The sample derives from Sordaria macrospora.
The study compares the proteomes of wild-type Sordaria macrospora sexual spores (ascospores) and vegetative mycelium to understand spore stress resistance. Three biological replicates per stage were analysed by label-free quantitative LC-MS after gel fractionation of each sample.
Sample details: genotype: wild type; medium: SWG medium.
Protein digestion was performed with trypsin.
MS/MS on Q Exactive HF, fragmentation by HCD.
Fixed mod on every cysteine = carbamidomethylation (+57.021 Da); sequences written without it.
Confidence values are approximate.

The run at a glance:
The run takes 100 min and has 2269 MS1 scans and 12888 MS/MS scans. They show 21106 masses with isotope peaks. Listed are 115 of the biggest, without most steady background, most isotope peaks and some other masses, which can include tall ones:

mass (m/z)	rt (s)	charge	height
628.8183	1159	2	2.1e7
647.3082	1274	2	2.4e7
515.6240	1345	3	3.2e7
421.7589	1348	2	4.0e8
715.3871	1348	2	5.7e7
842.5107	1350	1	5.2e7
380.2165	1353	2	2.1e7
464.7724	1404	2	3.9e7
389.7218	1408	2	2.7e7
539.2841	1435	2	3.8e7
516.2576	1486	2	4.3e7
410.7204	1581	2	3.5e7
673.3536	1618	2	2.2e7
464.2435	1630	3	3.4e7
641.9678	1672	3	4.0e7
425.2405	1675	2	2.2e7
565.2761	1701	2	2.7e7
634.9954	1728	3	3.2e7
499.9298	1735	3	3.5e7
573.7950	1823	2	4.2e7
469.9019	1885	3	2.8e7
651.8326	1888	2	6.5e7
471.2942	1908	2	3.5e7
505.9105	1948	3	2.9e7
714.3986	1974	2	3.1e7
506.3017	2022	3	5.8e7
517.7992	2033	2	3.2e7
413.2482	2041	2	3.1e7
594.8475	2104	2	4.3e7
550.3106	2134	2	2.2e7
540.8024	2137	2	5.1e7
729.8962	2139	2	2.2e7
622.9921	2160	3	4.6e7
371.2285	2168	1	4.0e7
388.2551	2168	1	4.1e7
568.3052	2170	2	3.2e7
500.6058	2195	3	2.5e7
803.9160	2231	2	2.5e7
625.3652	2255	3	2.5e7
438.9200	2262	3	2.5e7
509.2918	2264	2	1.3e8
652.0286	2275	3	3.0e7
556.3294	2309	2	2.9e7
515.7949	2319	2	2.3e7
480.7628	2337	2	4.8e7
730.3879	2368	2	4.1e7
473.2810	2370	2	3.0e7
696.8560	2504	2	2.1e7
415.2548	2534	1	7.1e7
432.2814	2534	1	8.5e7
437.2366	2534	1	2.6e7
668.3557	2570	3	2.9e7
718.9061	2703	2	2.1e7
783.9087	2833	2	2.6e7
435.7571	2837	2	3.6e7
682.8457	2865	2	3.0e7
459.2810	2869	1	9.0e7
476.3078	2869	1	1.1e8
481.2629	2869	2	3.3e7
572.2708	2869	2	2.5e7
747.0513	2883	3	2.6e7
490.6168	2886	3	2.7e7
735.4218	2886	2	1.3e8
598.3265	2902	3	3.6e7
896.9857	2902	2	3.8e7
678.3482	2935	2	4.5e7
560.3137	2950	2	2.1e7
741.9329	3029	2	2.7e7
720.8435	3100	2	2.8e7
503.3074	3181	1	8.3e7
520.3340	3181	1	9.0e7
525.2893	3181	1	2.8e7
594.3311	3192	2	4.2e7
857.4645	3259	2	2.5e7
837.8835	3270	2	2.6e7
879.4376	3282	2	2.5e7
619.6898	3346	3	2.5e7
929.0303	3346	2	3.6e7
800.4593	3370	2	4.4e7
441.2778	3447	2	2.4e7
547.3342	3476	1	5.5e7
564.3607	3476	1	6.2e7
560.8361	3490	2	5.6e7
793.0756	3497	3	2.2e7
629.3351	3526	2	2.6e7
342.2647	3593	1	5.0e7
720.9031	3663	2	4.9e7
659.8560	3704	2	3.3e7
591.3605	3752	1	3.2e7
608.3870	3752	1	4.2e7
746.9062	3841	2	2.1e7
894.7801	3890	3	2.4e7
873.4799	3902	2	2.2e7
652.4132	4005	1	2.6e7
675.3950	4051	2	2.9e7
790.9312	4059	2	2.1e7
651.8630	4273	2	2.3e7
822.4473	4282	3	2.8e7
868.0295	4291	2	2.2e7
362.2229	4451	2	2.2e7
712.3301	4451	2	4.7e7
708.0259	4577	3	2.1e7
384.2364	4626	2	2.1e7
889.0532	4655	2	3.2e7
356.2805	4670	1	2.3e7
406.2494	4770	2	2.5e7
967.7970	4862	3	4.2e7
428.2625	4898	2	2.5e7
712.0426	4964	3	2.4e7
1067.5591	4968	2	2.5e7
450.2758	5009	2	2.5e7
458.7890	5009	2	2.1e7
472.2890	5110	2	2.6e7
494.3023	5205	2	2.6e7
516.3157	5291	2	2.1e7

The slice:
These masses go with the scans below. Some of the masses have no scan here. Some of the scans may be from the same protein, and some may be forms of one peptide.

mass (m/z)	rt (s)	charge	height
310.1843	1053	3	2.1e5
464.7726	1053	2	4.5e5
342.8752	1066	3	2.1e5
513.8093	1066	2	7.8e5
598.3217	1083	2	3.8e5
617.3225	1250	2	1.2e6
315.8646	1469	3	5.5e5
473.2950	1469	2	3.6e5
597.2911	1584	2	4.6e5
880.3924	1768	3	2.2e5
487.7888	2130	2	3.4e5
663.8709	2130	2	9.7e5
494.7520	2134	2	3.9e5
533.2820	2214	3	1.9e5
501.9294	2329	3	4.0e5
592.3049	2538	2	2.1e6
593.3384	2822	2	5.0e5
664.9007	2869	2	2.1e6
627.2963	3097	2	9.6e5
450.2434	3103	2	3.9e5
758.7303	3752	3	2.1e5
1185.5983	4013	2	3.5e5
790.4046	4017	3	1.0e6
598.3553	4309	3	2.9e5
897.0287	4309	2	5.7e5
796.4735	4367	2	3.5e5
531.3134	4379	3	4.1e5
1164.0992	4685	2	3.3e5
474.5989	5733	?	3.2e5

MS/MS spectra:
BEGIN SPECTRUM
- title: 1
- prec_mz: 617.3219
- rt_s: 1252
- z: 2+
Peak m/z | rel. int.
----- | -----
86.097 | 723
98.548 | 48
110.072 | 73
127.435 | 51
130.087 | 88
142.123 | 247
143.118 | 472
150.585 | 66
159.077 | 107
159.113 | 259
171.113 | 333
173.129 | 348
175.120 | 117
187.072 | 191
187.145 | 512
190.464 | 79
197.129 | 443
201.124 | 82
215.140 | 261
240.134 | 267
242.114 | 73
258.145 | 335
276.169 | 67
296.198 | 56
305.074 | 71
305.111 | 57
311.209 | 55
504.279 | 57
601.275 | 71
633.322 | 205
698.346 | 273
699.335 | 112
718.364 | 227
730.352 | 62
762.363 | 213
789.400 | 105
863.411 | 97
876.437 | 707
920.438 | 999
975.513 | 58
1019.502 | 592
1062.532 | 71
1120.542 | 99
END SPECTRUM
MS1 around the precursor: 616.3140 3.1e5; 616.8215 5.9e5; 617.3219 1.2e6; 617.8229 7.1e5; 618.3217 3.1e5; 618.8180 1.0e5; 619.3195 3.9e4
Sequence: ITVGTEEEVTR, probability 0.99
Source protein: histidinol-phosphate transaminase (SMACR_00990, A0A8S8ZLS9)
Ion assignments: 86.097: imm. L/I | 159.077: int(GT) | 173.129: int(TV-CO) | 175.120: y(1) | 187.145: a(2) | 197.129: b(2)-H2O | 201.124: int(TV) | 215.140: b(2) | 240.134: int(TVG-H2O) | 258.145: int(TVG) | 276.169: y(2) | 296.198: b(3)-H2O | 504.279: y(4) | 633.322: y(5) | 762.363: y(6) | 863.411: y(7) | 920.438: y(8) | 1019.502: y(9) | 1120.542: y(10)

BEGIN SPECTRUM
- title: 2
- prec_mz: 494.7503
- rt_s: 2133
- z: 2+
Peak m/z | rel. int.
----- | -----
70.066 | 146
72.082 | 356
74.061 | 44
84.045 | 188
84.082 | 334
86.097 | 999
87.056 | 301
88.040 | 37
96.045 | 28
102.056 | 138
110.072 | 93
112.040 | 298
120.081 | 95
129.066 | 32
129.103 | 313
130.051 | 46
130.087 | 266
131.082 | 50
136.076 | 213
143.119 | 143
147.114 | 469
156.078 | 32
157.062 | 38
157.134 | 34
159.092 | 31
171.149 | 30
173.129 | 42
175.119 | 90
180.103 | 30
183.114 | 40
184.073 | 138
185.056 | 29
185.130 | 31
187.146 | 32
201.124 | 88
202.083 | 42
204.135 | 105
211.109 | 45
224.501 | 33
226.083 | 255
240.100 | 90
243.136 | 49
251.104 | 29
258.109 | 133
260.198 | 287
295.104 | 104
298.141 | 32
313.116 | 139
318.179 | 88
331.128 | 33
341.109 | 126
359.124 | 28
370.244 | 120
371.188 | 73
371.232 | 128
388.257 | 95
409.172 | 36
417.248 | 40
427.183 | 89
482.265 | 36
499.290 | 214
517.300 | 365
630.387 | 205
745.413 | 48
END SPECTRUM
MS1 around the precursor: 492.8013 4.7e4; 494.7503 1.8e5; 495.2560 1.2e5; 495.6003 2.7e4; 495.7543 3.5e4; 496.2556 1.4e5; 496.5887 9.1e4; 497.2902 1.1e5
Sequence: NEDIEQLK, probability 0.75; or ENDIEQLK, probability 0.25
Two adjacent residues could be the other way round.
Source protein: Uncharacterized protein (SMACR_01339, A0A8S8ZQZ4), if the peptide is right
Ion assignments, assuming the first: 84.045: imm. E-H2O | 84.082: imm. K-NH3 | 86.097: imm. L/I | 87.056: a(1) | 88.040: imm. D | 102.056: imm. E | 129.103: y(1)-H2O | 130.087: y(1)-NH3 | 147.114: y(1) | 226.083: b(2)-H2O | 240.100: int(EQ-H2O) | 243.136: int(IE) | 258.109: int(EQ) | 260.198: y(2) | 331.128: a(3) | 341.109: b(3)-H2O | 359.124: b(3) | 370.244: y(3)-H2O | 371.232: y(3)-NH3 | 388.257: y(3) | 499.290: y(4)-H2O | 517.300: y(4) | 630.387: y(5) | 745.413: y(6)

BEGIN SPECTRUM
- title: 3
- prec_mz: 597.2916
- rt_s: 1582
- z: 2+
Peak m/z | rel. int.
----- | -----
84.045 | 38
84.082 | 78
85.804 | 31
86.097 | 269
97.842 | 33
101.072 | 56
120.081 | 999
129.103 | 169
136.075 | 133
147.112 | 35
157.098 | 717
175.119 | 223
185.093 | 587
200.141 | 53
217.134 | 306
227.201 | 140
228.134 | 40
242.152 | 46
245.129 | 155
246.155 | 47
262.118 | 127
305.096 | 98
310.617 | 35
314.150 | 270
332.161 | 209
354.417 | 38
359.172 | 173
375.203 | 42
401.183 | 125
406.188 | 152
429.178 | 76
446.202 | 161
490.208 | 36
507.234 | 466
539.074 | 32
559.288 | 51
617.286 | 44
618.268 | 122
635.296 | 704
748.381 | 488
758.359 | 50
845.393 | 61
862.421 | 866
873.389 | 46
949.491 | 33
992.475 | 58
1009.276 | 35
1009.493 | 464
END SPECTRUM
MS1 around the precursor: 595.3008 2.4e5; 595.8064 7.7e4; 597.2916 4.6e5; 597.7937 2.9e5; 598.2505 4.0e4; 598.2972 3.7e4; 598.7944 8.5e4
Sequence: SPFNLQTCAR, probability 0.99
Source protein: histidinol-phosphate transaminase (SMACR_00990, A0A8S8ZLS9)
Ion assignments: 84.045: imm. Q-NH3 | 86.097: imm. L/I | 101.072: imm. Q | 120.081: imm. F | 157.098: a(2) | 175.119: y(1) | 185.093: b(2) | 200.141: int(NL-CO) | 217.134: int(PF-CO) | 228.134: int(NL) | 242.152: int(LQ) | 245.129: int(PF) | 246.155: y(2) | 262.118: int(FN) | 314.150: b(3)-H2O | 332.161: b(3) | 359.172: int(PFN) | 375.203: int(FNL) | 406.188: y(3) | 429.178: b(4)-NH3 | 446.202: b(4) | 490.208: y(4)-NH3 | 507.234: y(4) | 559.288: b(5) | 617.286: y(5)-H2O | 618.268: y(5)-NH3 | 635.296: y(5) | 748.381: y(6) | 845.393: y(7)-NH3 | 862.421: y(7) | 992.475: y(8)-NH3 | 1009.493: y(8)

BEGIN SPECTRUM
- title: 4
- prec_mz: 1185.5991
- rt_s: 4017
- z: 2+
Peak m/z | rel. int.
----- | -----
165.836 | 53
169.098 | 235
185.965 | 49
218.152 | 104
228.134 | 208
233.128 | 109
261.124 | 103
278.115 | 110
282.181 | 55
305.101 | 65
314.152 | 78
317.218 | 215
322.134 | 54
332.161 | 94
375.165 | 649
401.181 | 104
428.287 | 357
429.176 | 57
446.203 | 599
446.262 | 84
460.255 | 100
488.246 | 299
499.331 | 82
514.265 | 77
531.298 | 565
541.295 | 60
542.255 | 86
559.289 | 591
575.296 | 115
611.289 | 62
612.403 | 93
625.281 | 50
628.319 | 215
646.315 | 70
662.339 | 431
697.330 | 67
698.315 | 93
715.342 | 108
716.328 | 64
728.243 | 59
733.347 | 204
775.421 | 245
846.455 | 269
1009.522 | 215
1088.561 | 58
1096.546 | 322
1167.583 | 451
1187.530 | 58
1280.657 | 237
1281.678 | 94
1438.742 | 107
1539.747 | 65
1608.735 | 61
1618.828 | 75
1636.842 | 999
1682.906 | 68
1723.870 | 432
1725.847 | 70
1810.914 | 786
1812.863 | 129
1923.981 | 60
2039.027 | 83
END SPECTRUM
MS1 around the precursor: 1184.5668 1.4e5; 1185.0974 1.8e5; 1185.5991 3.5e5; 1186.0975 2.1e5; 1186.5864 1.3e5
Sequence: APYNISSPTSAIASYALSEEGLK at M+1, probability 0.99
Source protein: histidinol-phosphate transaminase (SMACR_00990, A0A8S8ZLS9)
Ion assignments: 169.098: b(2) | 228.134: int(NI) | 233.128: int(PY-CO) | 261.124: int(PY) | 278.115: int(YN) | 314.152: b(3)-H2O | 317.218: y(3) | 332.161: b(3) | 375.165: int(PYN) | 429.176: b(4)-NH3 | 446.203: b(4) | 446.262: y(4) | 541.295: int(PTSAIA) | 542.255: b(5)-NH3 | 559.289: b(5) | 575.296: y(5) | 628.319: b(6)-H2O | 646.315: b(6) | 662.339: y(6) | 715.342: b(7)-H2O | 716.328: b(7)-NH3 | 733.347: b(7) | 775.421: y(7) | 846.455: y(8) | 1009.522: y(9) | 1096.546: y(10) | 1167.583: y(11) | 1280.657: y(12) | 1438.742: y(14) | 1618.828: y(16)-H2O | 1636.842: y(16) | 1723.870: y(17) | 1810.914: y(18) | 1923.981: y(19)

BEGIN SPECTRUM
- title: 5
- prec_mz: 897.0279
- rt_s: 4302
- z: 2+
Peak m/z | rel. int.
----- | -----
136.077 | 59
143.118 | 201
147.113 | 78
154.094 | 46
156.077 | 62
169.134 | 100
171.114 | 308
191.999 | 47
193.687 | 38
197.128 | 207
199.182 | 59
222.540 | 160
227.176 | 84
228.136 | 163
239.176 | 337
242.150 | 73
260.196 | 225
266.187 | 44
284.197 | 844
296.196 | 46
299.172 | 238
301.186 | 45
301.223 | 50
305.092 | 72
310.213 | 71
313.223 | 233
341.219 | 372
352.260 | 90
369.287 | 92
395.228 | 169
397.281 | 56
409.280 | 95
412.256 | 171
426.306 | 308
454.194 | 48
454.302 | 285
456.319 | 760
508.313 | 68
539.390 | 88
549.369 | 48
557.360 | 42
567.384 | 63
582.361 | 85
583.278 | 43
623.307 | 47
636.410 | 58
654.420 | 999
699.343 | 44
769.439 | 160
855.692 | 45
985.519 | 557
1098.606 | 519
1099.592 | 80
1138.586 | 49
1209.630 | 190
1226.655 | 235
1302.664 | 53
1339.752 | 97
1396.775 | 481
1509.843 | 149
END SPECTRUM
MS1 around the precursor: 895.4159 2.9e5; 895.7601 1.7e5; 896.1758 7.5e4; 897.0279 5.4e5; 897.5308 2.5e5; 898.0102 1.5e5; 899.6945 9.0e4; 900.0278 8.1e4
Sequence: GLILGLQLSEDPTPVIK, probability 0.99
Source protein: acetylornithine transaminase (SMACR_04149, A0A8S8ZNZ3)
Ion assignments: 143.118: a(2) | 147.113: y(1) | 169.134: int(PV-CO) | 171.114: b(2) | 197.128: int(PV) | 199.182: int(LI-CO) | 227.176: int(LI) | 242.150: int(LQ) | 260.196: y(2) | 266.187: b(3)-H2O | 284.197: b(3) | 299.172: int(GLQ) | 310.213: int(PVI) | 369.287: a(4) | 395.228: int(PTPV) | 397.281: b(4) | 412.256: int(LGLQ) | 426.306: a(5) | 454.302: b(5) | 456.319: y(4) | 508.313: int(PTPVI) | 539.390: a(6) | 549.369: b(6)-H2O | 557.360: y(5) | 567.384: b(6) | 636.410: y(6)-H2O | 654.420: y(6) | 769.439: y(7) | 985.519: y(9) | 1098.606: y(10) | 1209.630: y(11)-NH3 | 1226.655: y(11) | 1339.752: y(12) | 1396.775: y(13) | 1509.843: y(14)

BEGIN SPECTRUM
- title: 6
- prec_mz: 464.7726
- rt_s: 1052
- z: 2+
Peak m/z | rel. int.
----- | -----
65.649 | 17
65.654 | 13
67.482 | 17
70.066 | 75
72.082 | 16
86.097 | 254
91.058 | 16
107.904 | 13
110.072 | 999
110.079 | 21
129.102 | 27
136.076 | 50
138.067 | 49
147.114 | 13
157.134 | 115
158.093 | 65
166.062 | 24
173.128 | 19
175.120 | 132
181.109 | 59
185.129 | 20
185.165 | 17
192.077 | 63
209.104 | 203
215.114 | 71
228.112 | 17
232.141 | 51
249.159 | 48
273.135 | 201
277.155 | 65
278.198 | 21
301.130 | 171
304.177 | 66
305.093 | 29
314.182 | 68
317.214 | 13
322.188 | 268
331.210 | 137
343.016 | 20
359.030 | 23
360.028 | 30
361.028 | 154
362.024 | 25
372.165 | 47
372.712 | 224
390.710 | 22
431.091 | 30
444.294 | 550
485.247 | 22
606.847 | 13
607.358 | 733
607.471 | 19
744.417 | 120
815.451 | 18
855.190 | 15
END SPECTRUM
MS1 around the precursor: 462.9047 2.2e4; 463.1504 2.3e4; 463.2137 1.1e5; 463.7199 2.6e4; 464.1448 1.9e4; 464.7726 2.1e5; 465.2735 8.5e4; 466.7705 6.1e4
Sequence: LAHYIVGR, probability 0.99
Source protein: acetylornithine transaminase (SMACR_04149, A0A8S8ZNZ3)
Ion assignments: 72.082: imm. V | 86.097: imm. L/I | 110.072: imm. H | 136.076: imm. Y | 157.134: a(2) | 158.093: y(1)-NH3 | 175.120: y(1) | 181.109: int(AH-CO) | 185.129: b(2) | 209.104: int(AH) | 215.114: y(2)-NH3 | 232.141: y(2) | 249.159: int(YI-CO) | 273.135: int(HY-CO) | 277.155: int(YI) | 301.130: int(HY) | 314.182: y(3)-NH3 | 322.188: b(3) | 331.210: y(3) | 372.165: int(AHY) | 372.712: y(6)²⁺ | 444.294: y(4) | 485.247: b(4) | 607.358: y(5) | 744.417: y(6) | 815.451: y(7)

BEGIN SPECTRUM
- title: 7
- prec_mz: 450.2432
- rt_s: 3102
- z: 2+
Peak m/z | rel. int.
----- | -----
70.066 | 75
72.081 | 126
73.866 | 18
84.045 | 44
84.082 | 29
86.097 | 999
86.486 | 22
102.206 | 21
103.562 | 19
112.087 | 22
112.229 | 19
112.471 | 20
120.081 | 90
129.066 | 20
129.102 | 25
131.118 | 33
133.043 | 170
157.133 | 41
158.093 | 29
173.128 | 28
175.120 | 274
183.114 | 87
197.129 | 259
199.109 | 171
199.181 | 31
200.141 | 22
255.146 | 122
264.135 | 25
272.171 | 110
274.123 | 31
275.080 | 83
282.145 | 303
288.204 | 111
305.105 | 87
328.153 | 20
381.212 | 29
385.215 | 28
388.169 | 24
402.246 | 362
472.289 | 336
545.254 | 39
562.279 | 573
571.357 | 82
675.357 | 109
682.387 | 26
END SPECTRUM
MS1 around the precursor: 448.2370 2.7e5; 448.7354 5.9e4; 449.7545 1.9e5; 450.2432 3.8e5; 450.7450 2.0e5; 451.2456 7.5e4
Sequence: [-17.0265]-QLLCNLR, probability 0.99
Source protein: histidinol-phosphate transaminase (SMACR_00990, A0A8S8ZLS9)
Ion assignments: 84.045: a(1) | 86.097: imm. L/I | 112.087: imm. R-NH3 | 133.043: imm. C(cam) | 158.093: y(1)-NH3 | 175.120: y(1) | 197.129: a(2) | 274.123: int(LC) | 275.080: int(CN) | 288.204: y(2) | 388.169: int(LCN) | 402.246: y(3) | 545.254: y(4)-NH3 | 562.279: y(4) | 675.357: y(5)

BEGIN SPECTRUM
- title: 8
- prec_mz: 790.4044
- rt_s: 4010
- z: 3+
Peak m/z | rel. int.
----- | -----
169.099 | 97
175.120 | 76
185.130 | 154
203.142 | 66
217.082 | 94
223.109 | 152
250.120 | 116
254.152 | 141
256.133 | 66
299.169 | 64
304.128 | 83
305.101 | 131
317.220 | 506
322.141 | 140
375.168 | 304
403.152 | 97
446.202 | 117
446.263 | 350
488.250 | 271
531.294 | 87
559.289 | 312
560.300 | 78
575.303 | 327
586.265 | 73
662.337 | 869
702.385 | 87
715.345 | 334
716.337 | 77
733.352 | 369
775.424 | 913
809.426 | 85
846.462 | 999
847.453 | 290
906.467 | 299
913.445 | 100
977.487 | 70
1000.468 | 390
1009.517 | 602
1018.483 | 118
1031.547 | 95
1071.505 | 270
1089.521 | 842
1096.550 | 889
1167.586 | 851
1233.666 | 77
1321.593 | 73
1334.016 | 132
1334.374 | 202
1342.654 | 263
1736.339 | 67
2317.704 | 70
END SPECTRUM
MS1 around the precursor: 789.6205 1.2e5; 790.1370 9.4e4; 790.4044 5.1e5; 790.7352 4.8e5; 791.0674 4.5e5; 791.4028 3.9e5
Sequence: APYNISSPTSAIASYALSEEGLK, probability 0.99
Source protein: histidinol-phosphate transaminase (SMACR_00990, A0A8S8ZLS9)
Ion assignments: 169.099: b(2) | 185.130: int(AI) | 217.082: int(SE) | 304.128: int(ASY-H2O) | 317.220: y(3) | 322.141: int(ASY) | 375.168: int(PYN) | 446.202: b(4) | 446.263: y(4) | 488.250: int(PYNI) | 531.294: a(5) | 559.289: b(5) | 575.303: y(5) | 662.337: y(6) | 715.345: b(7)-H2O | 716.337: b(7)-NH3 | 733.352: b(7) | 775.424: y(7) | 846.462: y(8) | 913.445: b(9)-H2O | 1000.468: b(10)-H2O | 1009.517: y(9) | 1018.483: b(10) | 1071.505: b(11)-H2O | 1089.521: b(11) | 1096.550: y(10) | 1167.586: y(11) | 1342.654: b(14)-H2O

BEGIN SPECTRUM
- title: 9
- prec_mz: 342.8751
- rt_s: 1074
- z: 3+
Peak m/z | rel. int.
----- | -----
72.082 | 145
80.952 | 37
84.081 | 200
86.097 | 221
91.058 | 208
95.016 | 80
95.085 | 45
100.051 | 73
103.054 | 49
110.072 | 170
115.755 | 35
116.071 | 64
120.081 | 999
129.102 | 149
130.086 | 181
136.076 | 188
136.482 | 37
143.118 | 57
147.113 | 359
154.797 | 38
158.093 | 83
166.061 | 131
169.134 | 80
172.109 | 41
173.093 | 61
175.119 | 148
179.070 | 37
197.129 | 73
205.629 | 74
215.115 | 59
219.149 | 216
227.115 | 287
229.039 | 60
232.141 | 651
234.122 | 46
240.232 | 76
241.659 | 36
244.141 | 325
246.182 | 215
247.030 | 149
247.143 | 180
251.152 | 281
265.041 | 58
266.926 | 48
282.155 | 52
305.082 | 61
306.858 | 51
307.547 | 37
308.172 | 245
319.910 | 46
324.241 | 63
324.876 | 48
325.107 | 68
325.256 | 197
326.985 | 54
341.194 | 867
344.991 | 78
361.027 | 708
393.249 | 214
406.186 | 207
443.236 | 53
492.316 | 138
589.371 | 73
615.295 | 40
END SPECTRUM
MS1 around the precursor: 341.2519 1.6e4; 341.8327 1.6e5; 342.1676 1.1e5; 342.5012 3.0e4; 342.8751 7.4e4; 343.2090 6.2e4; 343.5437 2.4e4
Sequence: SRPPPVFVK, probability 0.99
Source protein: acetylornithine transaminase (SMACR_04149, A0A8S8ZNZ3)
Ion assignments: 72.082: imm. V | 84.081: imm. K-NH3 | 120.081: imm. F | 129.102: y(1)-H2O | 130.086: y(1)-NH3 | 147.113: y(1) | 197.129: y(3)²⁺ | 227.115: b(2)-NH3 | 244.141: b(2) | 246.182: y(2) | 341.194: b(3) | 393.249: y(3) | 492.316: y(4) | 589.371: y(5)

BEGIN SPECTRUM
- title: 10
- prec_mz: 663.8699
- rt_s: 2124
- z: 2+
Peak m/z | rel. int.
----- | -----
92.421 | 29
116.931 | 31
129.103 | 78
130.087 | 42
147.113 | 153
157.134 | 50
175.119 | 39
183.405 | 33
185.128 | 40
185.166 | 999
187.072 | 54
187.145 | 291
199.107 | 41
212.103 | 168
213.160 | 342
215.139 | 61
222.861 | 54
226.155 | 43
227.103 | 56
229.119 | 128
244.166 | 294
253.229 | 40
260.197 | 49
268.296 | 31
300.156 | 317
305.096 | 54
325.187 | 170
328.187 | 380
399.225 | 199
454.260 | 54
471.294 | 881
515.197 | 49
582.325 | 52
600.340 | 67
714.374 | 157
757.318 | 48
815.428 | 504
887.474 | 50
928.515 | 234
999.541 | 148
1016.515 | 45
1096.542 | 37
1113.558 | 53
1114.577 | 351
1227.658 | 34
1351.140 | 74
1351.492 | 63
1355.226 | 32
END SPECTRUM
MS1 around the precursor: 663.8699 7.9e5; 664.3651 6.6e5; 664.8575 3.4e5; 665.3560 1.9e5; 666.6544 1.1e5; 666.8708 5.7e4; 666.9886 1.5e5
Sequence: VLDALTNEPNIK, probability 0.99
Source protein: histidinol-phosphate transaminase (SMACR_00990, A0A8S8ZLS9)
Ion assignments: 129.103: y(1)-H2O | 130.087: y(1)-NH3 | 147.113: y(1) | 157.134: int(AL-CO) | 185.128: int(AL) | 185.166: a(2) | 187.072: int(DA) | 187.145: int(LT-CO) | 199.107: int(EP-CO) | 212.103: int(PN) | 213.160: b(2) | 215.139: int(LT) | 227.103: int(EP) | 229.119: int(LD) | 260.197: y(2) | 300.156: int(LDA) | 325.187: int(PNI) | 328.187: b(3) | 399.225: b(4) | 471.294: y(4) | 582.325: y(5)-H2O | 600.340: y(5) | 714.374: y(6) | 815.428: y(7) | 928.515: y(8) | 999.541: y(9) | 1114.577: y(10) | 1227.658: y(11)

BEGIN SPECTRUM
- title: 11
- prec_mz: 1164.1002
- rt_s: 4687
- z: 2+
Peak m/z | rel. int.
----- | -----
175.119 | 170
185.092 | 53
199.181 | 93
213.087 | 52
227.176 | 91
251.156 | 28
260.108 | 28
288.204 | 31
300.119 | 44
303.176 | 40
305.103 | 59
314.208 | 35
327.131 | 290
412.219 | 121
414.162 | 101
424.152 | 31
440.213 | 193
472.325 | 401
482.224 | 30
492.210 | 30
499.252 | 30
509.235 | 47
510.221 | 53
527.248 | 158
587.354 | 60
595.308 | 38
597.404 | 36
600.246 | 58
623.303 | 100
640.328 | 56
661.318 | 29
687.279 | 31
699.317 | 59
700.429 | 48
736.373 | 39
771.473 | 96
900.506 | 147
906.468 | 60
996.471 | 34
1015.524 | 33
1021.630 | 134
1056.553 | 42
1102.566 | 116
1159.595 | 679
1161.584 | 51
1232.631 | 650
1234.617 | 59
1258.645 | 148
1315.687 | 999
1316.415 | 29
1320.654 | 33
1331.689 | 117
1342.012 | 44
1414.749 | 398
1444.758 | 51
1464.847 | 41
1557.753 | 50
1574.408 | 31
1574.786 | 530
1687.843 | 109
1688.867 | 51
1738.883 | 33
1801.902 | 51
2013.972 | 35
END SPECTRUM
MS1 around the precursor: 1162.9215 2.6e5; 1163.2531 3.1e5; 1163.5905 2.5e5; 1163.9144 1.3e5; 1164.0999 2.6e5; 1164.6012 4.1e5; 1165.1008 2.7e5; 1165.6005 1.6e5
Sequence: LLSPDNLCVGVGSDEAIDALLR, probability 0.99
Source protein: histidinol-phosphate transaminase (SMACR_00990, A0A8S8ZLS9)
Ion assignments: 175.119: y(1) | 185.092: int(SP) | 199.181: a(2) | 213.087: int(PD) | 227.176: b(2) | 260.108: int(CV) | 288.204: y(2) | 300.119: int(SPD) | 314.208: b(3) | 327.131: int(PDN) | 414.162: int(SPDN) | 440.213: int(PDNL) | 472.325: y(4) | 587.354: y(5) | 600.246: int(PDNLC) | 623.303: b(6)-NH3 | 640.328: b(6) | 700.429: y(6) | 736.373: b(7)-NH3 | 771.473: y(7) | 900.506: y(8) | 1015.524: y(9) | 1102.566: y(10) | 1159.595: y(11) | 1258.645: y(12) | 1315.687: y(13) | 1414.749: y(14) | 1557.753: y(15)-NH3 | 1574.786: y(15) | 1687.843: y(16) | 1801.902: y(17) | 2013.972: y(19)

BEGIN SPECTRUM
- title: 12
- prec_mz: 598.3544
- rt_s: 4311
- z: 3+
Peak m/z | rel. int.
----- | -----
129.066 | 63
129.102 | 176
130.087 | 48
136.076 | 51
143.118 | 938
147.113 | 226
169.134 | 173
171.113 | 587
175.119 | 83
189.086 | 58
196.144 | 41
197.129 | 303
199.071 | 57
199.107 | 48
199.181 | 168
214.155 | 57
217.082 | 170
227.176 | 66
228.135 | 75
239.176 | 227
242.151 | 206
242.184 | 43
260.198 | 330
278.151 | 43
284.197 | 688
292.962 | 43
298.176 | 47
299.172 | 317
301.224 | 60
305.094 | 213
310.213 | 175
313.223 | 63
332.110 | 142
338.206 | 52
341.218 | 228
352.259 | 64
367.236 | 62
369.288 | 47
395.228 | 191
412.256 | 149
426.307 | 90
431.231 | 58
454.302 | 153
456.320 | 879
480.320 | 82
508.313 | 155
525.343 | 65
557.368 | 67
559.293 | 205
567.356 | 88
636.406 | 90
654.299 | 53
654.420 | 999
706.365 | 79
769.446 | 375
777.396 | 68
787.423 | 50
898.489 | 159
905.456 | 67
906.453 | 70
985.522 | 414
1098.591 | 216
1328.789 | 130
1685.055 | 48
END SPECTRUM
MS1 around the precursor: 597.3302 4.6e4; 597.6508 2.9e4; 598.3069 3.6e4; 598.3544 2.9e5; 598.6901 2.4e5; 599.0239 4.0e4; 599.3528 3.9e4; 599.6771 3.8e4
The same neutral mass as scan 5, at another charge and at about the same time. The peaks in common include scan 5's b(5), y(1), y(2), y(4), y(5), y(6), y(7) and y(9).
Sequence: GLILGLQLSEDPTPVIK, probability 0.99
Source protein: acetylornithine transaminase (SMACR_04149, A0A8S8ZNZ3)
Ion assignments: 129.102: y(1)-H2O | 130.087: y(1)-NH3 | 143.118: a(2) | 147.113: y(1) | 169.134: int(PV-CO) | 171.113: b(2) | 189.086: int(SE-CO) | 197.129: int(PV) | 199.071: int(SE-H2O) | 199.107: int(PT) | 199.181: int(LI-CO) | 214.155: int(LQ-CO) | 217.082: int(SE) | 227.176: int(LI) | 242.151: int(LQ) | 260.198: y(2) | 284.197: b(3) | 298.176: int(TPV) | 299.172: int(GLQ) | 310.213: int(PVI) | 332.110: int(SED) | 395.228: int(PTPV) | 412.256: int(LGLQ) | 426.307: a(5) | 454.302: b(5) | 456.320: y(4) | 508.313: int(PTPVI) | 557.368: y(5) | 636.406: y(6)-H2O | 654.420: y(6) | 769.446: y(7) | 898.489: y(8) | 985.522: y(9)

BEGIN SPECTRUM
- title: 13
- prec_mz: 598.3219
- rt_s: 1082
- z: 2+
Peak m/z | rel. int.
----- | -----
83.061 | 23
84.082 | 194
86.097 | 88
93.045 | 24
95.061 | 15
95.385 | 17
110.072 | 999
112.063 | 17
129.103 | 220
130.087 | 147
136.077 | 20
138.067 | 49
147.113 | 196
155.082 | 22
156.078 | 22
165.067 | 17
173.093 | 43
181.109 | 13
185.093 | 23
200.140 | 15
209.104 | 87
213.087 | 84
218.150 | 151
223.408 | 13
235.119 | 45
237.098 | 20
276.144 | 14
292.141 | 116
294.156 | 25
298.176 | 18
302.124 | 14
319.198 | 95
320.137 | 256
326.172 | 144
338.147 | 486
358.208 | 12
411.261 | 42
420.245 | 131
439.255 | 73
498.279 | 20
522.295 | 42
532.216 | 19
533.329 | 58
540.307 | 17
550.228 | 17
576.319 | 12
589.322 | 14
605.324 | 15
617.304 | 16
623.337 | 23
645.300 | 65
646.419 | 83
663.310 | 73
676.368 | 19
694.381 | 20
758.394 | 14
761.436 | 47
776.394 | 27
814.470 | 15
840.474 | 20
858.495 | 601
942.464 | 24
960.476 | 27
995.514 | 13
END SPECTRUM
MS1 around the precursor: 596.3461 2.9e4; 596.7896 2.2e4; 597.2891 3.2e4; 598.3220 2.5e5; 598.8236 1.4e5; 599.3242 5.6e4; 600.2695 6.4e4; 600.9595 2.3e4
Sequence: EAHPDILTTAK, probability 0.99
Source protein: acetylornithine transaminase (SMACR_04149, A0A8S8ZNZ3)
Ion assignments: 84.082: imm. K-NH3 | 86.097: imm. L/I | 110.072: imm. H | 129.103: y(1)-H2O | 130.087: y(1)-NH3 | 147.113: y(1) | 173.093: a(2) | 181.109: int(AH-CO) | 185.093: int(PD-CO) | 200.140: y(2)-H2O | 209.104: int(AH) | 213.087: int(PD) | 218.150: y(2) | 235.119: int(HP) | 319.198: y(3) | 320.137: b(3)-H2O | 326.172: int(PDI) | 338.147: b(3) | 420.245: y(4) | 439.255: int(PDIL) | 498.279: y(9)²⁺ | 532.216: b(5)-H2O | 533.329: y(5) | 540.307: int(PDILT) | 550.228: b(5) | 589.322: parent-H2O²⁺ | 645.300: b(6)-H2O | 646.419: y(6) | 663.310: b(6) | 758.394: b(7)-H2O | 761.436: y(7) | 776.394: b(7) | 840.474: y(8)-H2O | 858.495: y(8) | 960.476: b(9)-H2O

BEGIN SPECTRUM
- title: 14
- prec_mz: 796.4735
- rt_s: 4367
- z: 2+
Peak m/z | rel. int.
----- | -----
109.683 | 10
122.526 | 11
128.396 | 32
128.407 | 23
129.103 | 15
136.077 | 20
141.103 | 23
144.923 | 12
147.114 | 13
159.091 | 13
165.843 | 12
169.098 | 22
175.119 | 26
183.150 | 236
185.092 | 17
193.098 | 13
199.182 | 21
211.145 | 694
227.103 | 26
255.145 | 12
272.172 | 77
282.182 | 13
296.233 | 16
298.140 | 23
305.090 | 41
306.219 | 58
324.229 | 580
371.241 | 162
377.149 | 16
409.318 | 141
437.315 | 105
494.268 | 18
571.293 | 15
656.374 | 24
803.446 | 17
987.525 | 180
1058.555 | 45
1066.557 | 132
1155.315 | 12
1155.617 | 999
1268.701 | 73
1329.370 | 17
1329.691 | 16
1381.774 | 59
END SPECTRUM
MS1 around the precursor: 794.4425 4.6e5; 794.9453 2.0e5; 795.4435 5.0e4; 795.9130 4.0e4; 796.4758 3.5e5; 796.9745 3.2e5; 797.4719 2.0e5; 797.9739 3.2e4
Sequence: IPLLPAPSFAVDVPR, probability 0.90
Source protein: histidinol-phosphate transaminase (SMACR_00990, A0A8S8ZLS9)
Ion assignments: 141.103: int(PA-CO) | 169.098: int(PA) | 175.119: y(1) | 183.150: a(2) | 185.092: int(PS) | 211.145: b(2) | 255.145: y(2)-NH3 | 272.172: y(2) | 282.182: int(LPA) | 296.233: a(3) | 306.219: b(3)-H2O | 324.229: b(3) | 371.241: y(3) | 409.318: a(4) | 437.315: b(4) | 494.268: y(9)²⁺ | 656.374: y(6) | 803.446: y(7) | 987.525: y(9) | 1058.555: y(10) | 1155.617: y(11) | 1268.701: y(12) | 1381.774: y(13)

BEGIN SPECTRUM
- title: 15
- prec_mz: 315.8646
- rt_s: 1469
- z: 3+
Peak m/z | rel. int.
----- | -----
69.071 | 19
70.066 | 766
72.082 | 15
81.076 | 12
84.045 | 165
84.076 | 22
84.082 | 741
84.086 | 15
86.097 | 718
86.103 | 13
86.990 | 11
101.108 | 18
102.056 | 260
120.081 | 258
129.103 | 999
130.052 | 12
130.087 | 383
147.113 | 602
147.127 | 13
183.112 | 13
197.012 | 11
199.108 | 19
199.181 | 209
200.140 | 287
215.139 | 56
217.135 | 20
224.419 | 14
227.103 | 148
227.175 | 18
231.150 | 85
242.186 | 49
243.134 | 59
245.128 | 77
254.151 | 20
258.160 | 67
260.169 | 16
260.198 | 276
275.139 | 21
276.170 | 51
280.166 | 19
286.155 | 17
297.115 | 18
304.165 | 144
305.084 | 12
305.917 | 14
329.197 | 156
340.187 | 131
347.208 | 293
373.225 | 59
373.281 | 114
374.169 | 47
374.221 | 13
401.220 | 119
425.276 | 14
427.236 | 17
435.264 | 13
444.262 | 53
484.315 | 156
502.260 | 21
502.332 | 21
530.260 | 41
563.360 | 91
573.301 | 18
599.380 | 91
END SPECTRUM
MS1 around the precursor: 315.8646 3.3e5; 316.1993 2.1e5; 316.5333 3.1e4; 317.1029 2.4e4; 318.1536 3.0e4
Sequence: AKFPELIK, probability 0.99
Source protein: acetylornithine transaminase (SMACR_04149, A0A8S8ZNZ3)
Ion assignments: 70.066: imm. P | 84.045: imm. E-H2O | 84.082: imm. K-NH3 | 86.097: imm. L/I | 101.108: imm. K | 102.056: imm. E | 120.081: imm. F | 129.103: y(1)-H2O | 130.087: y(1)-NH3 | 147.113: y(1) | 183.112: b(2)-NH3 | 199.108: int(PE-CO) | 199.181: int(LI-CO) | 200.140: b(2) | 215.139: int(EL-CO) | 217.135: int(FP-CO) | 227.103: int(PE) | 227.175: int(LI) | 242.186: y(2)-H2O | 243.134: int(EL) | 245.128: int(FP) | 260.198: y(2) | 276.170: int(KF) | 329.197: b(3)-H2O | 340.187: int(PEL) | 347.208: b(3) | 373.225: int(KFP) | 373.281: y(3) | 374.169: int(FPE) | 427.236: b(4)-NH3 | 444.262: b(4) | 484.315: y(4)-H2O | 573.301: b(5) | 599.380: y(5)

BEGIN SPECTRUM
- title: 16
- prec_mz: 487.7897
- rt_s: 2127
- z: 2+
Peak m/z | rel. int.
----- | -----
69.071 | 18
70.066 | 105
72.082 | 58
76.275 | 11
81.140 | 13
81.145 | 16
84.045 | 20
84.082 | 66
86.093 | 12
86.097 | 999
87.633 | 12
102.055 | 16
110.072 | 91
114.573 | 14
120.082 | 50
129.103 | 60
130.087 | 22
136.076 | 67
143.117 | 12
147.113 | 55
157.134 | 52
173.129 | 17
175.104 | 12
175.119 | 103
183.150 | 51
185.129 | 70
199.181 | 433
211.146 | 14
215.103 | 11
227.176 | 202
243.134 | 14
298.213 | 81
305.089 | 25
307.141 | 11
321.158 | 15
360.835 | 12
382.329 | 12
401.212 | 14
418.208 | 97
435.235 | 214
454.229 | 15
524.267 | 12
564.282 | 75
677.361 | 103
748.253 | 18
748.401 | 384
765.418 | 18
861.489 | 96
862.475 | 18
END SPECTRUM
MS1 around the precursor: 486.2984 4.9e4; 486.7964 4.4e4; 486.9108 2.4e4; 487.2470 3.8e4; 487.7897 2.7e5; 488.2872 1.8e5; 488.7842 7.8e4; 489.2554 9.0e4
Sequence: ILALEPYR, probability 0.99
Source protein: histidinol-phosphate transaminase (SMACR_00990, A0A8S8ZLS9)
Ion assignments: 70.066: imm. P | 84.045: imm. E-H2O | 86.097: imm. L/I | 102.055: imm. E | 136.076: imm. Y | 157.134: int(LA-CO) | 175.119: y(1) | 185.129: int(LA) | 199.181: a(2) | 227.176: b(2) | 243.134: int(LE) | 298.213: b(3) | 321.158: y(2)-NH3 | 418.208: y(3)-NH3 | 435.235: y(3) | 564.282: y(4) | 677.361: y(5) | 748.401: y(6) | 861.489: y(7)

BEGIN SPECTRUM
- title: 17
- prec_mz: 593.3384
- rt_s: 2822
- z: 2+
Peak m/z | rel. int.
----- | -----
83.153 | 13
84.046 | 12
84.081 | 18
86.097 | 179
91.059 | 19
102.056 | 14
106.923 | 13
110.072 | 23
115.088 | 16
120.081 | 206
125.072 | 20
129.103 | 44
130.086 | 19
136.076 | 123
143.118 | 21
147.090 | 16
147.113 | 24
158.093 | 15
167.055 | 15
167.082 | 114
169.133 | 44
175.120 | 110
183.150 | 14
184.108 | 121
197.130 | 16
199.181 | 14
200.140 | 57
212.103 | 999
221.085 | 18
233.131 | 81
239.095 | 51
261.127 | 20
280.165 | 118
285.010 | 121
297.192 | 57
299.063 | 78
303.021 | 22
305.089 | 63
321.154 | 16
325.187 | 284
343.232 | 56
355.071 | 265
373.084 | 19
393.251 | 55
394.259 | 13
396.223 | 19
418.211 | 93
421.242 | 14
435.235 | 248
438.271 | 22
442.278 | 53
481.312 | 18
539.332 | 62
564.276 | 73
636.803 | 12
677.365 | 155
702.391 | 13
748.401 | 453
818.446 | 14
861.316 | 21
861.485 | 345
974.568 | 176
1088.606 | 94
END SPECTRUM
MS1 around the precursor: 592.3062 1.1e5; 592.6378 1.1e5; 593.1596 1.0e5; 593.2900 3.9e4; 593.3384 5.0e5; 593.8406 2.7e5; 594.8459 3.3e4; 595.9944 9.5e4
Compared with scan 16, this peptide measures about 211.10 Da heavier. The peaks in common include that scan's y(1), y(3), y(4), y(5), y(6) and y(7). Moved by the same mass: scan 16's b(2) to 438.271 (b(4) here).
Sequence: PNILALEPYR, probability 0.99
Source protein: histidinol-phosphate transaminase (SMACR_00990, A0A8S8ZLS9)
Ion assignments: 84.046: imm. E-H2O | 86.097: imm. L/I | 102.056: imm. E | 136.076: imm. Y | 158.093: y(1)-NH3 | 175.120: y(1) | 184.108: a(2) | 212.103: b(2) | 297.192: a(3) | 321.154: y(2)-NH3 | 325.187: b(3) | 418.211: y(3)-NH3 | 421.242: b(4)-NH3 | 435.235: y(3) | 438.271: b(4) | 564.276: y(4) | 677.365: y(5) | 748.401: y(6) | 861.485: y(7) | 974.568: y(8) | 1088.606: y(9)

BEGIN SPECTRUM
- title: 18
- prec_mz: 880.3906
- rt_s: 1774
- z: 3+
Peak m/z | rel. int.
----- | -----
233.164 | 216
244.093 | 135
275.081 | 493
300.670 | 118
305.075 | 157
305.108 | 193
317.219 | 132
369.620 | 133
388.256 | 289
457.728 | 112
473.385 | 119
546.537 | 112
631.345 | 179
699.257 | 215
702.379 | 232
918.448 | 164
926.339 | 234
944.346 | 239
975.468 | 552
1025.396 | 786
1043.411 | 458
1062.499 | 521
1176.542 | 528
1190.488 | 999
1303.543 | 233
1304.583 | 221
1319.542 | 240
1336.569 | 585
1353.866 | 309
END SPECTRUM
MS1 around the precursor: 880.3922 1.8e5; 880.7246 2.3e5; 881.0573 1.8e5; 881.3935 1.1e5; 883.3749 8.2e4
Sequence: [+43.0058]-ASGGMHDASSVFICNSGSEANEAGIK, probability 0.80
Source protein: acetylornithine transaminase (SMACR_04149, A0A8S8ZNZ3), if the peptide is right
Ion assignments: 244.093: int(NE) | 275.081: int(CN) | 317.219: y(3) | 388.256: y(4) | 631.345: y(6) | 699.257: b(7) | 702.379: y(7) | 918.448: y(9) | 926.339: b(10)-H2O | 944.346: b(10) | 975.468: y(10) | 1025.396: b(11)-H2O | 1043.411: b(11) | 1062.499: y(11) | 1176.542: y(12) | 1190.488: b(12) | 1319.542: y(13)-NH3 | 1336.569: y(13)

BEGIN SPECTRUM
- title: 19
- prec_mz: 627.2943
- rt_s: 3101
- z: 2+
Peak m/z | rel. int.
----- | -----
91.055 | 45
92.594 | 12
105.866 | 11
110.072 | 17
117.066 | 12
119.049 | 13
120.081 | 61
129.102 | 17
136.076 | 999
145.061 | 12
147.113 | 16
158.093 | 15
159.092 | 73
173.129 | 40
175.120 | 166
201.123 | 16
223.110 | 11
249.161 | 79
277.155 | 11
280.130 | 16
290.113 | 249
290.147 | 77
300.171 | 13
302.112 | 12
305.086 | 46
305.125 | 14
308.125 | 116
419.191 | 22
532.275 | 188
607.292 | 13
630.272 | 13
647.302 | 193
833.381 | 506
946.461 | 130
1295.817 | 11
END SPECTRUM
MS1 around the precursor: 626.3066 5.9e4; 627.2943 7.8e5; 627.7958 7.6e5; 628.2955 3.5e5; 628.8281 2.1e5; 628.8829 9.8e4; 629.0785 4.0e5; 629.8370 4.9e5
Sequence: GSYLWDLEDR, probability 0.99
Source protein: acetylornithine transaminase (SMACR_04149, A0A8S8ZNZ3)
Ion assignments: 117.066: a(2) | 136.076: imm. Y | 145.061: b(2) | 158.093: y(1)-NH3 | 159.092: imm. W | 175.120: y(1) | 249.161: int(YL-CO) | 277.155: int(YL) | 280.130: a(3) | 290.113: b(3)-H2O | 290.147: y(2) | 300.171: int(LW) | 302.112: int(WD) | 308.125: b(3) | 419.191: y(3) | 532.275: y(4) | 607.292: b(5) | 630.272: y(5)-NH3 | 647.302: y(5) | 833.381: y(6) | 946.461: y(7)

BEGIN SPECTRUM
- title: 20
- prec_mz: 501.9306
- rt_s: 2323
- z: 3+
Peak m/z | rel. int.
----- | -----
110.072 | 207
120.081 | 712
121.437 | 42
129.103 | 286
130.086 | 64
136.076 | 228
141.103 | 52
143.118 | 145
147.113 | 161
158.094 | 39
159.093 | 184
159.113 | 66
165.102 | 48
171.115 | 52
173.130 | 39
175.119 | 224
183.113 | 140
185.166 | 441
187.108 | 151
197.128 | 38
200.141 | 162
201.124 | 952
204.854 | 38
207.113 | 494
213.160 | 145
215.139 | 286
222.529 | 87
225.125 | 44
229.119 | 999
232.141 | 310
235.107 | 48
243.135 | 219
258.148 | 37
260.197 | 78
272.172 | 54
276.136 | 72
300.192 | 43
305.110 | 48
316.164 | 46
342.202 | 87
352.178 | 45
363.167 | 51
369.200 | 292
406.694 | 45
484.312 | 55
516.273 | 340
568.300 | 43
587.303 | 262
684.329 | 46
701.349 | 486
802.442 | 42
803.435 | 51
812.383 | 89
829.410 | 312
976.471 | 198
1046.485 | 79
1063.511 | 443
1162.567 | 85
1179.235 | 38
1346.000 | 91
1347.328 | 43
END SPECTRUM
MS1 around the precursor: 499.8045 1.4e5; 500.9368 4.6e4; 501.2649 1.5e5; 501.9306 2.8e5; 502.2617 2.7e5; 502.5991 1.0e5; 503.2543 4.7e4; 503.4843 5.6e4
Sequence: VEIVSFQNAFHGR, probability 0.99
Source protein: acetylornithine transaminase (SMACR_04149, A0A8S8ZNZ3)
Ion assignments: 110.072: imm. H | 120.081: imm. F | 158.094: y(1)-NH3 | 159.113: int(VS-CO) | 175.119: y(1) | 185.166: int(IV-CO) | 187.108: int(VS) | 201.124: a(2) | 207.113: int(SF-CO) | 213.160: int(IV) | 215.139: int(EI-CO) | 225.125: int(EI-H2O) | 229.119: b(2) | 232.141: y(2) | 235.107: int(SF) | 243.135: int(EI) | 276.136: int(FQ) | 300.192: int(IVS) | 342.202: b(3) | 352.178: y(3)-NH3 | 363.167: int(SFQ) | 369.200: y(3) | 406.694: y(7)-NH3²⁺ | 516.273: y(4) | 587.303: y(5) | 684.329: y(6)-NH3 | 701.349: y(6) | 803.435: b(7) | 812.383: y(7)-NH3 | 829.410: y(7) | 976.471: y(8) | 1046.485: y(9)-NH3 | 1063.511: y(9) | 1162.567: y(10)

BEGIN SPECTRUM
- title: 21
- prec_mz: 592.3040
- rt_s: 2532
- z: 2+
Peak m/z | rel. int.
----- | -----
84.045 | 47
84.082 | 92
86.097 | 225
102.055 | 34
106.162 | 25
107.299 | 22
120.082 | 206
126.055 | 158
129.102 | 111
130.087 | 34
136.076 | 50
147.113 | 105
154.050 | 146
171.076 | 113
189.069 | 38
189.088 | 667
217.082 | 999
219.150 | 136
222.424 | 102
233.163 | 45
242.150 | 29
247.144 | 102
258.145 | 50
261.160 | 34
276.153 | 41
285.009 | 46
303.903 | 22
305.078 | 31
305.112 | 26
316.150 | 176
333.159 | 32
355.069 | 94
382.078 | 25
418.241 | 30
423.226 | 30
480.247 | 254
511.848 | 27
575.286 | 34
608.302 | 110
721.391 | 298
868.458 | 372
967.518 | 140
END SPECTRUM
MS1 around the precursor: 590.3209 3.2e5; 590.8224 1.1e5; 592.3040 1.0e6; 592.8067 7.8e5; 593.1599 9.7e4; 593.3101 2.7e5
Sequence: SEVFLQGFEK, probability 0.99
Source protein: acetylornithine transaminase (SMACR_04149, A0A8S8ZNZ3)
Ion assignments: 84.045: imm. E-H2O | 84.082: imm. K-NH3 | 86.097: imm. L/I | 102.055: imm. E | 120.082: imm. F | 129.102: y(1)-H2O | 130.087: y(1)-NH3 | 147.113: y(1) | 189.088: a(2) | 217.082: b(2) | 219.150: int(VF-CO) | 242.150: int(LQ) | 247.144: int(VF) | 258.145: y(2)-H2O | 261.160: int(FL) | 276.153: y(2) | 316.150: b(3) | 423.226: y(3) | 480.247: y(4) | 608.302: y(5) | 721.391: y(6) | 868.458: y(7) | 967.518: y(8)

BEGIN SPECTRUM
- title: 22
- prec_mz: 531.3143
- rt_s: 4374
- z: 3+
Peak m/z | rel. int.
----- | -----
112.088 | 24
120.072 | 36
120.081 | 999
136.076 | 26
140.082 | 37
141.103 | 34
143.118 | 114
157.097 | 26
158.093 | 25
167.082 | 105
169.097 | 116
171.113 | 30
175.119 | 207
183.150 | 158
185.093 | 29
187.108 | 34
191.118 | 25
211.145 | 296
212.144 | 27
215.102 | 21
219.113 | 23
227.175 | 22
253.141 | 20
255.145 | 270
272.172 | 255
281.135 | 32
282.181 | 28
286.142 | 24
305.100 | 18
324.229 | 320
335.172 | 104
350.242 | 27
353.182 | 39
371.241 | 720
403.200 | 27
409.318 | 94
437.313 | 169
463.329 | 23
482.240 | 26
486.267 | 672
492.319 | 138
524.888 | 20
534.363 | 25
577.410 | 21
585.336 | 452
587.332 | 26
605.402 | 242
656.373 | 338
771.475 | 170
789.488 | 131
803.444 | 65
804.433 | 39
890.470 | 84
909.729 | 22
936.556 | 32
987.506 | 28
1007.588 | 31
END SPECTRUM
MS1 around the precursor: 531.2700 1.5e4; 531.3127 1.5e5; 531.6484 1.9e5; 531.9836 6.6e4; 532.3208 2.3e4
The same neutral mass as scan 14, at another charge and at about the same time. Shared peaks include scan 14's b(2), b(3), b(4), y(1), y(2), y(3), y(6) and y(7).
Sequence: IPLLPAPSFAVDVPR, probability 0.98
Source protein: histidinol-phosphate transaminase (SMACR_00990, A0A8S8ZLS9)
Ion assignments: 112.088: imm. R-NH3 | 120.081: imm. F | 141.103: int(PA-CO) | 143.118: int(AV-CO) | 157.097: int(PS-CO) | 158.093: y(1)-NH3 | 167.082: int(PS-H2O) | 169.097: int(PA) | 171.113: int(AV) | 175.119: y(1) | 183.150: a(2) | 185.093: int(PS) | 187.108: int(VD-CO) | 191.118: int(FA-CO) | 211.145: b(2) | 215.102: int(VD) | 219.113: int(FA) | 227.175: int(LL) | 255.145: y(2)-NH3 | 272.172: y(2) | 282.181: int(LPA) | 286.142: int(AVD) | 324.229: b(3) | 353.182: int(PAPS) | 371.241: y(3) | 403.200: int(APSF) | 409.318: a(4) | 437.313: b(4) | 486.267: y(4) | 492.319: int(PLLPA) | 534.363: b(5) | 577.410: a(6) | 585.336: y(5) | 605.402: b(6) | 656.373: y(6) | 771.475: b(8)-H2O | 789.488: b(8) | 803.444: y(7) | 890.470: y(8) | 936.556: b(9) | 1007.588: b(10)

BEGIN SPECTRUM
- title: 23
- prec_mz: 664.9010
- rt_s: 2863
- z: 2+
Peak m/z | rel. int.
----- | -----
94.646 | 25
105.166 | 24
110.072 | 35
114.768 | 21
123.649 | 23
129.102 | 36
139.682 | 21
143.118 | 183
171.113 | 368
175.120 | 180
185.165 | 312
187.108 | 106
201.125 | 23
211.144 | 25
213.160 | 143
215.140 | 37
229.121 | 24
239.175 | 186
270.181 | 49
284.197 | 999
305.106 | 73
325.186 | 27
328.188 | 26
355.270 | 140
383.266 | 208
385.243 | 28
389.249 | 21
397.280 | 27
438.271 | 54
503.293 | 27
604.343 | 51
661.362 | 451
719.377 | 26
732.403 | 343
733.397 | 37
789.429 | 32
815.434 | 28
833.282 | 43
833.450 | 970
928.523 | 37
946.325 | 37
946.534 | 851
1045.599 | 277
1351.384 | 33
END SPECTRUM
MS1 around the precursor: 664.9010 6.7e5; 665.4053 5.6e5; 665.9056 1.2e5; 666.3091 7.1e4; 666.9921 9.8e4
Sequence: GLLVITAGTNTLR, probability 0.99
Source protein: acetylornithine transaminase (SMACR_04149, A0A8S8ZNZ3)
Ion assignments: 143.118: a(2) | 171.113: b(2) | 175.120: y(1) | 185.165: int(LV-CO) | 213.160: int(LV) | 215.140: int(IT) | 284.197: b(3) | 355.270: a(4) | 383.266: b(4) | 385.243: int(VITA) | 389.249: y(3) | 503.293: y(4) | 604.343: y(5) | 661.362: y(6) | 732.403: y(7) | 815.434: y(8)-H2O | 833.450: y(8) | 928.523: y(9)-H2O | 946.534: y(9) | 1045.599: y(10)

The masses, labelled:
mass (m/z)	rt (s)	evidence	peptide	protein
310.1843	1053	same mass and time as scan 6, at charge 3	LAHYIVGR	acetylornithine transaminase (A0A8S8ZNZ3)
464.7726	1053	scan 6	LAHYIVGR	acetylornithine transaminase (A0A8S8ZNZ3)
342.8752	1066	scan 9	SRPPPVFVK	acetylornithine transaminase (A0A8S8ZNZ3)
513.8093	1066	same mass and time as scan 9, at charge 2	SRPPPVFVK	acetylornithine transaminase (A0A8S8ZNZ3)
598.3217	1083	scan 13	EAHPDILTTAK	acetylornithine transaminase (A0A8S8ZNZ3)
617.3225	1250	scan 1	ITVGTEEEVTR	histidinol-phosphate transaminase (A0A8S8ZLS9)
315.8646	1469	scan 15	AKFPELIK	acetylornithine transaminase (A0A8S8ZNZ3)
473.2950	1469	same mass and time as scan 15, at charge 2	AKFPELIK	acetylornithine transaminase (A0A8S8ZNZ3)
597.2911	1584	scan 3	SPFNLQTCAR	histidinol-phosphate transaminase (A0A8S8ZLS9)
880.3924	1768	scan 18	[+43.0058]-ASGGMHDASSVFICNSGSEANEAGIK (uncertain)	acetylornithine transaminase (A0A8S8ZNZ3), if the peptide is right
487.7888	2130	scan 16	ILALEPYR	histidinol-phosphate transaminase (A0A8S8ZLS9)
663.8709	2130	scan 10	VLDALTNEPNIK	histidinol-phosphate transaminase (A0A8S8ZLS9)
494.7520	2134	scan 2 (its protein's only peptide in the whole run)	NEDIEQLK (uncertain)	Uncharacterized protein (A0A8S8ZQZ4), if the peptide is right (rests on one peptide)
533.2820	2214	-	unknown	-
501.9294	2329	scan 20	VEIVSFQNAFHGR	acetylornithine transaminase (A0A8S8ZNZ3)
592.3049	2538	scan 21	SEVFLQGFEK	acetylornithine transaminase (A0A8S8ZNZ3)
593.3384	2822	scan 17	PNILALEPYR	histidinol-phosphate transaminase (A0A8S8ZLS9)
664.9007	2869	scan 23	GLLVITAGTNTLR	acetylornithine transaminase (A0A8S8ZNZ3)
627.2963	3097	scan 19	GSYLWDLEDR	acetylornithine transaminase (A0A8S8ZNZ3)
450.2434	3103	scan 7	[-17.0265]-QLLCNLR	histidinol-phosphate transaminase (A0A8S8ZLS9)
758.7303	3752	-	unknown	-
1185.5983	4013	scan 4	APYNISSPTSAIASYALSEEGLK at M+1	histidinol-phosphate transaminase (A0A8S8ZLS9)
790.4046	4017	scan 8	APYNISSPTSAIASYALSEEGLK	histidinol-phosphate transaminase (A0A8S8ZLS9)
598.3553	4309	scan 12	GLILGLQLSEDPTPVIK	acetylornithine transaminase (A0A8S8ZNZ3)
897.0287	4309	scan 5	GLILGLQLSEDPTPVIK	acetylornithine transaminase (A0A8S8ZNZ3)
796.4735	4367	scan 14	IPLLPAPSFAVDVPR	histidinol-phosphate transaminase (A0A8S8ZLS9)
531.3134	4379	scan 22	IPLLPAPSFAVDVPR	histidinol-phosphate transaminase (A0A8S8ZLS9)
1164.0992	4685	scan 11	LLSPDNLCVGVGSDEAIDALLR	histidinol-phosphate transaminase (A0A8S8ZLS9)
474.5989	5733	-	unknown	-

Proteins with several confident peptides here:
- Scans 1, 3, 4, 7, 8, 10, 11, 14, 16, 17 and 22: 9 peptides of histidinol-phosphate transaminase (SMACR_00990, A0A8S8ZLS9). These scans cover residues 2-21, 82-88, 97-118, 152-178, 272-294 and 378-388 of its 403 residues.
- Scans 5, 6, 9, 12, 13, 15, 19, 20, 21 and 23: 9 peptides of acetylornithine transaminase (SMACR_04149, A0A8S8ZNZ3). These scans cover residues 65-73, 76-85, 183-195, 298-308, 347-354, 368-377, 380-387, 393-409 and 415-427 of its 457 residues. Scan 18 may belong here too.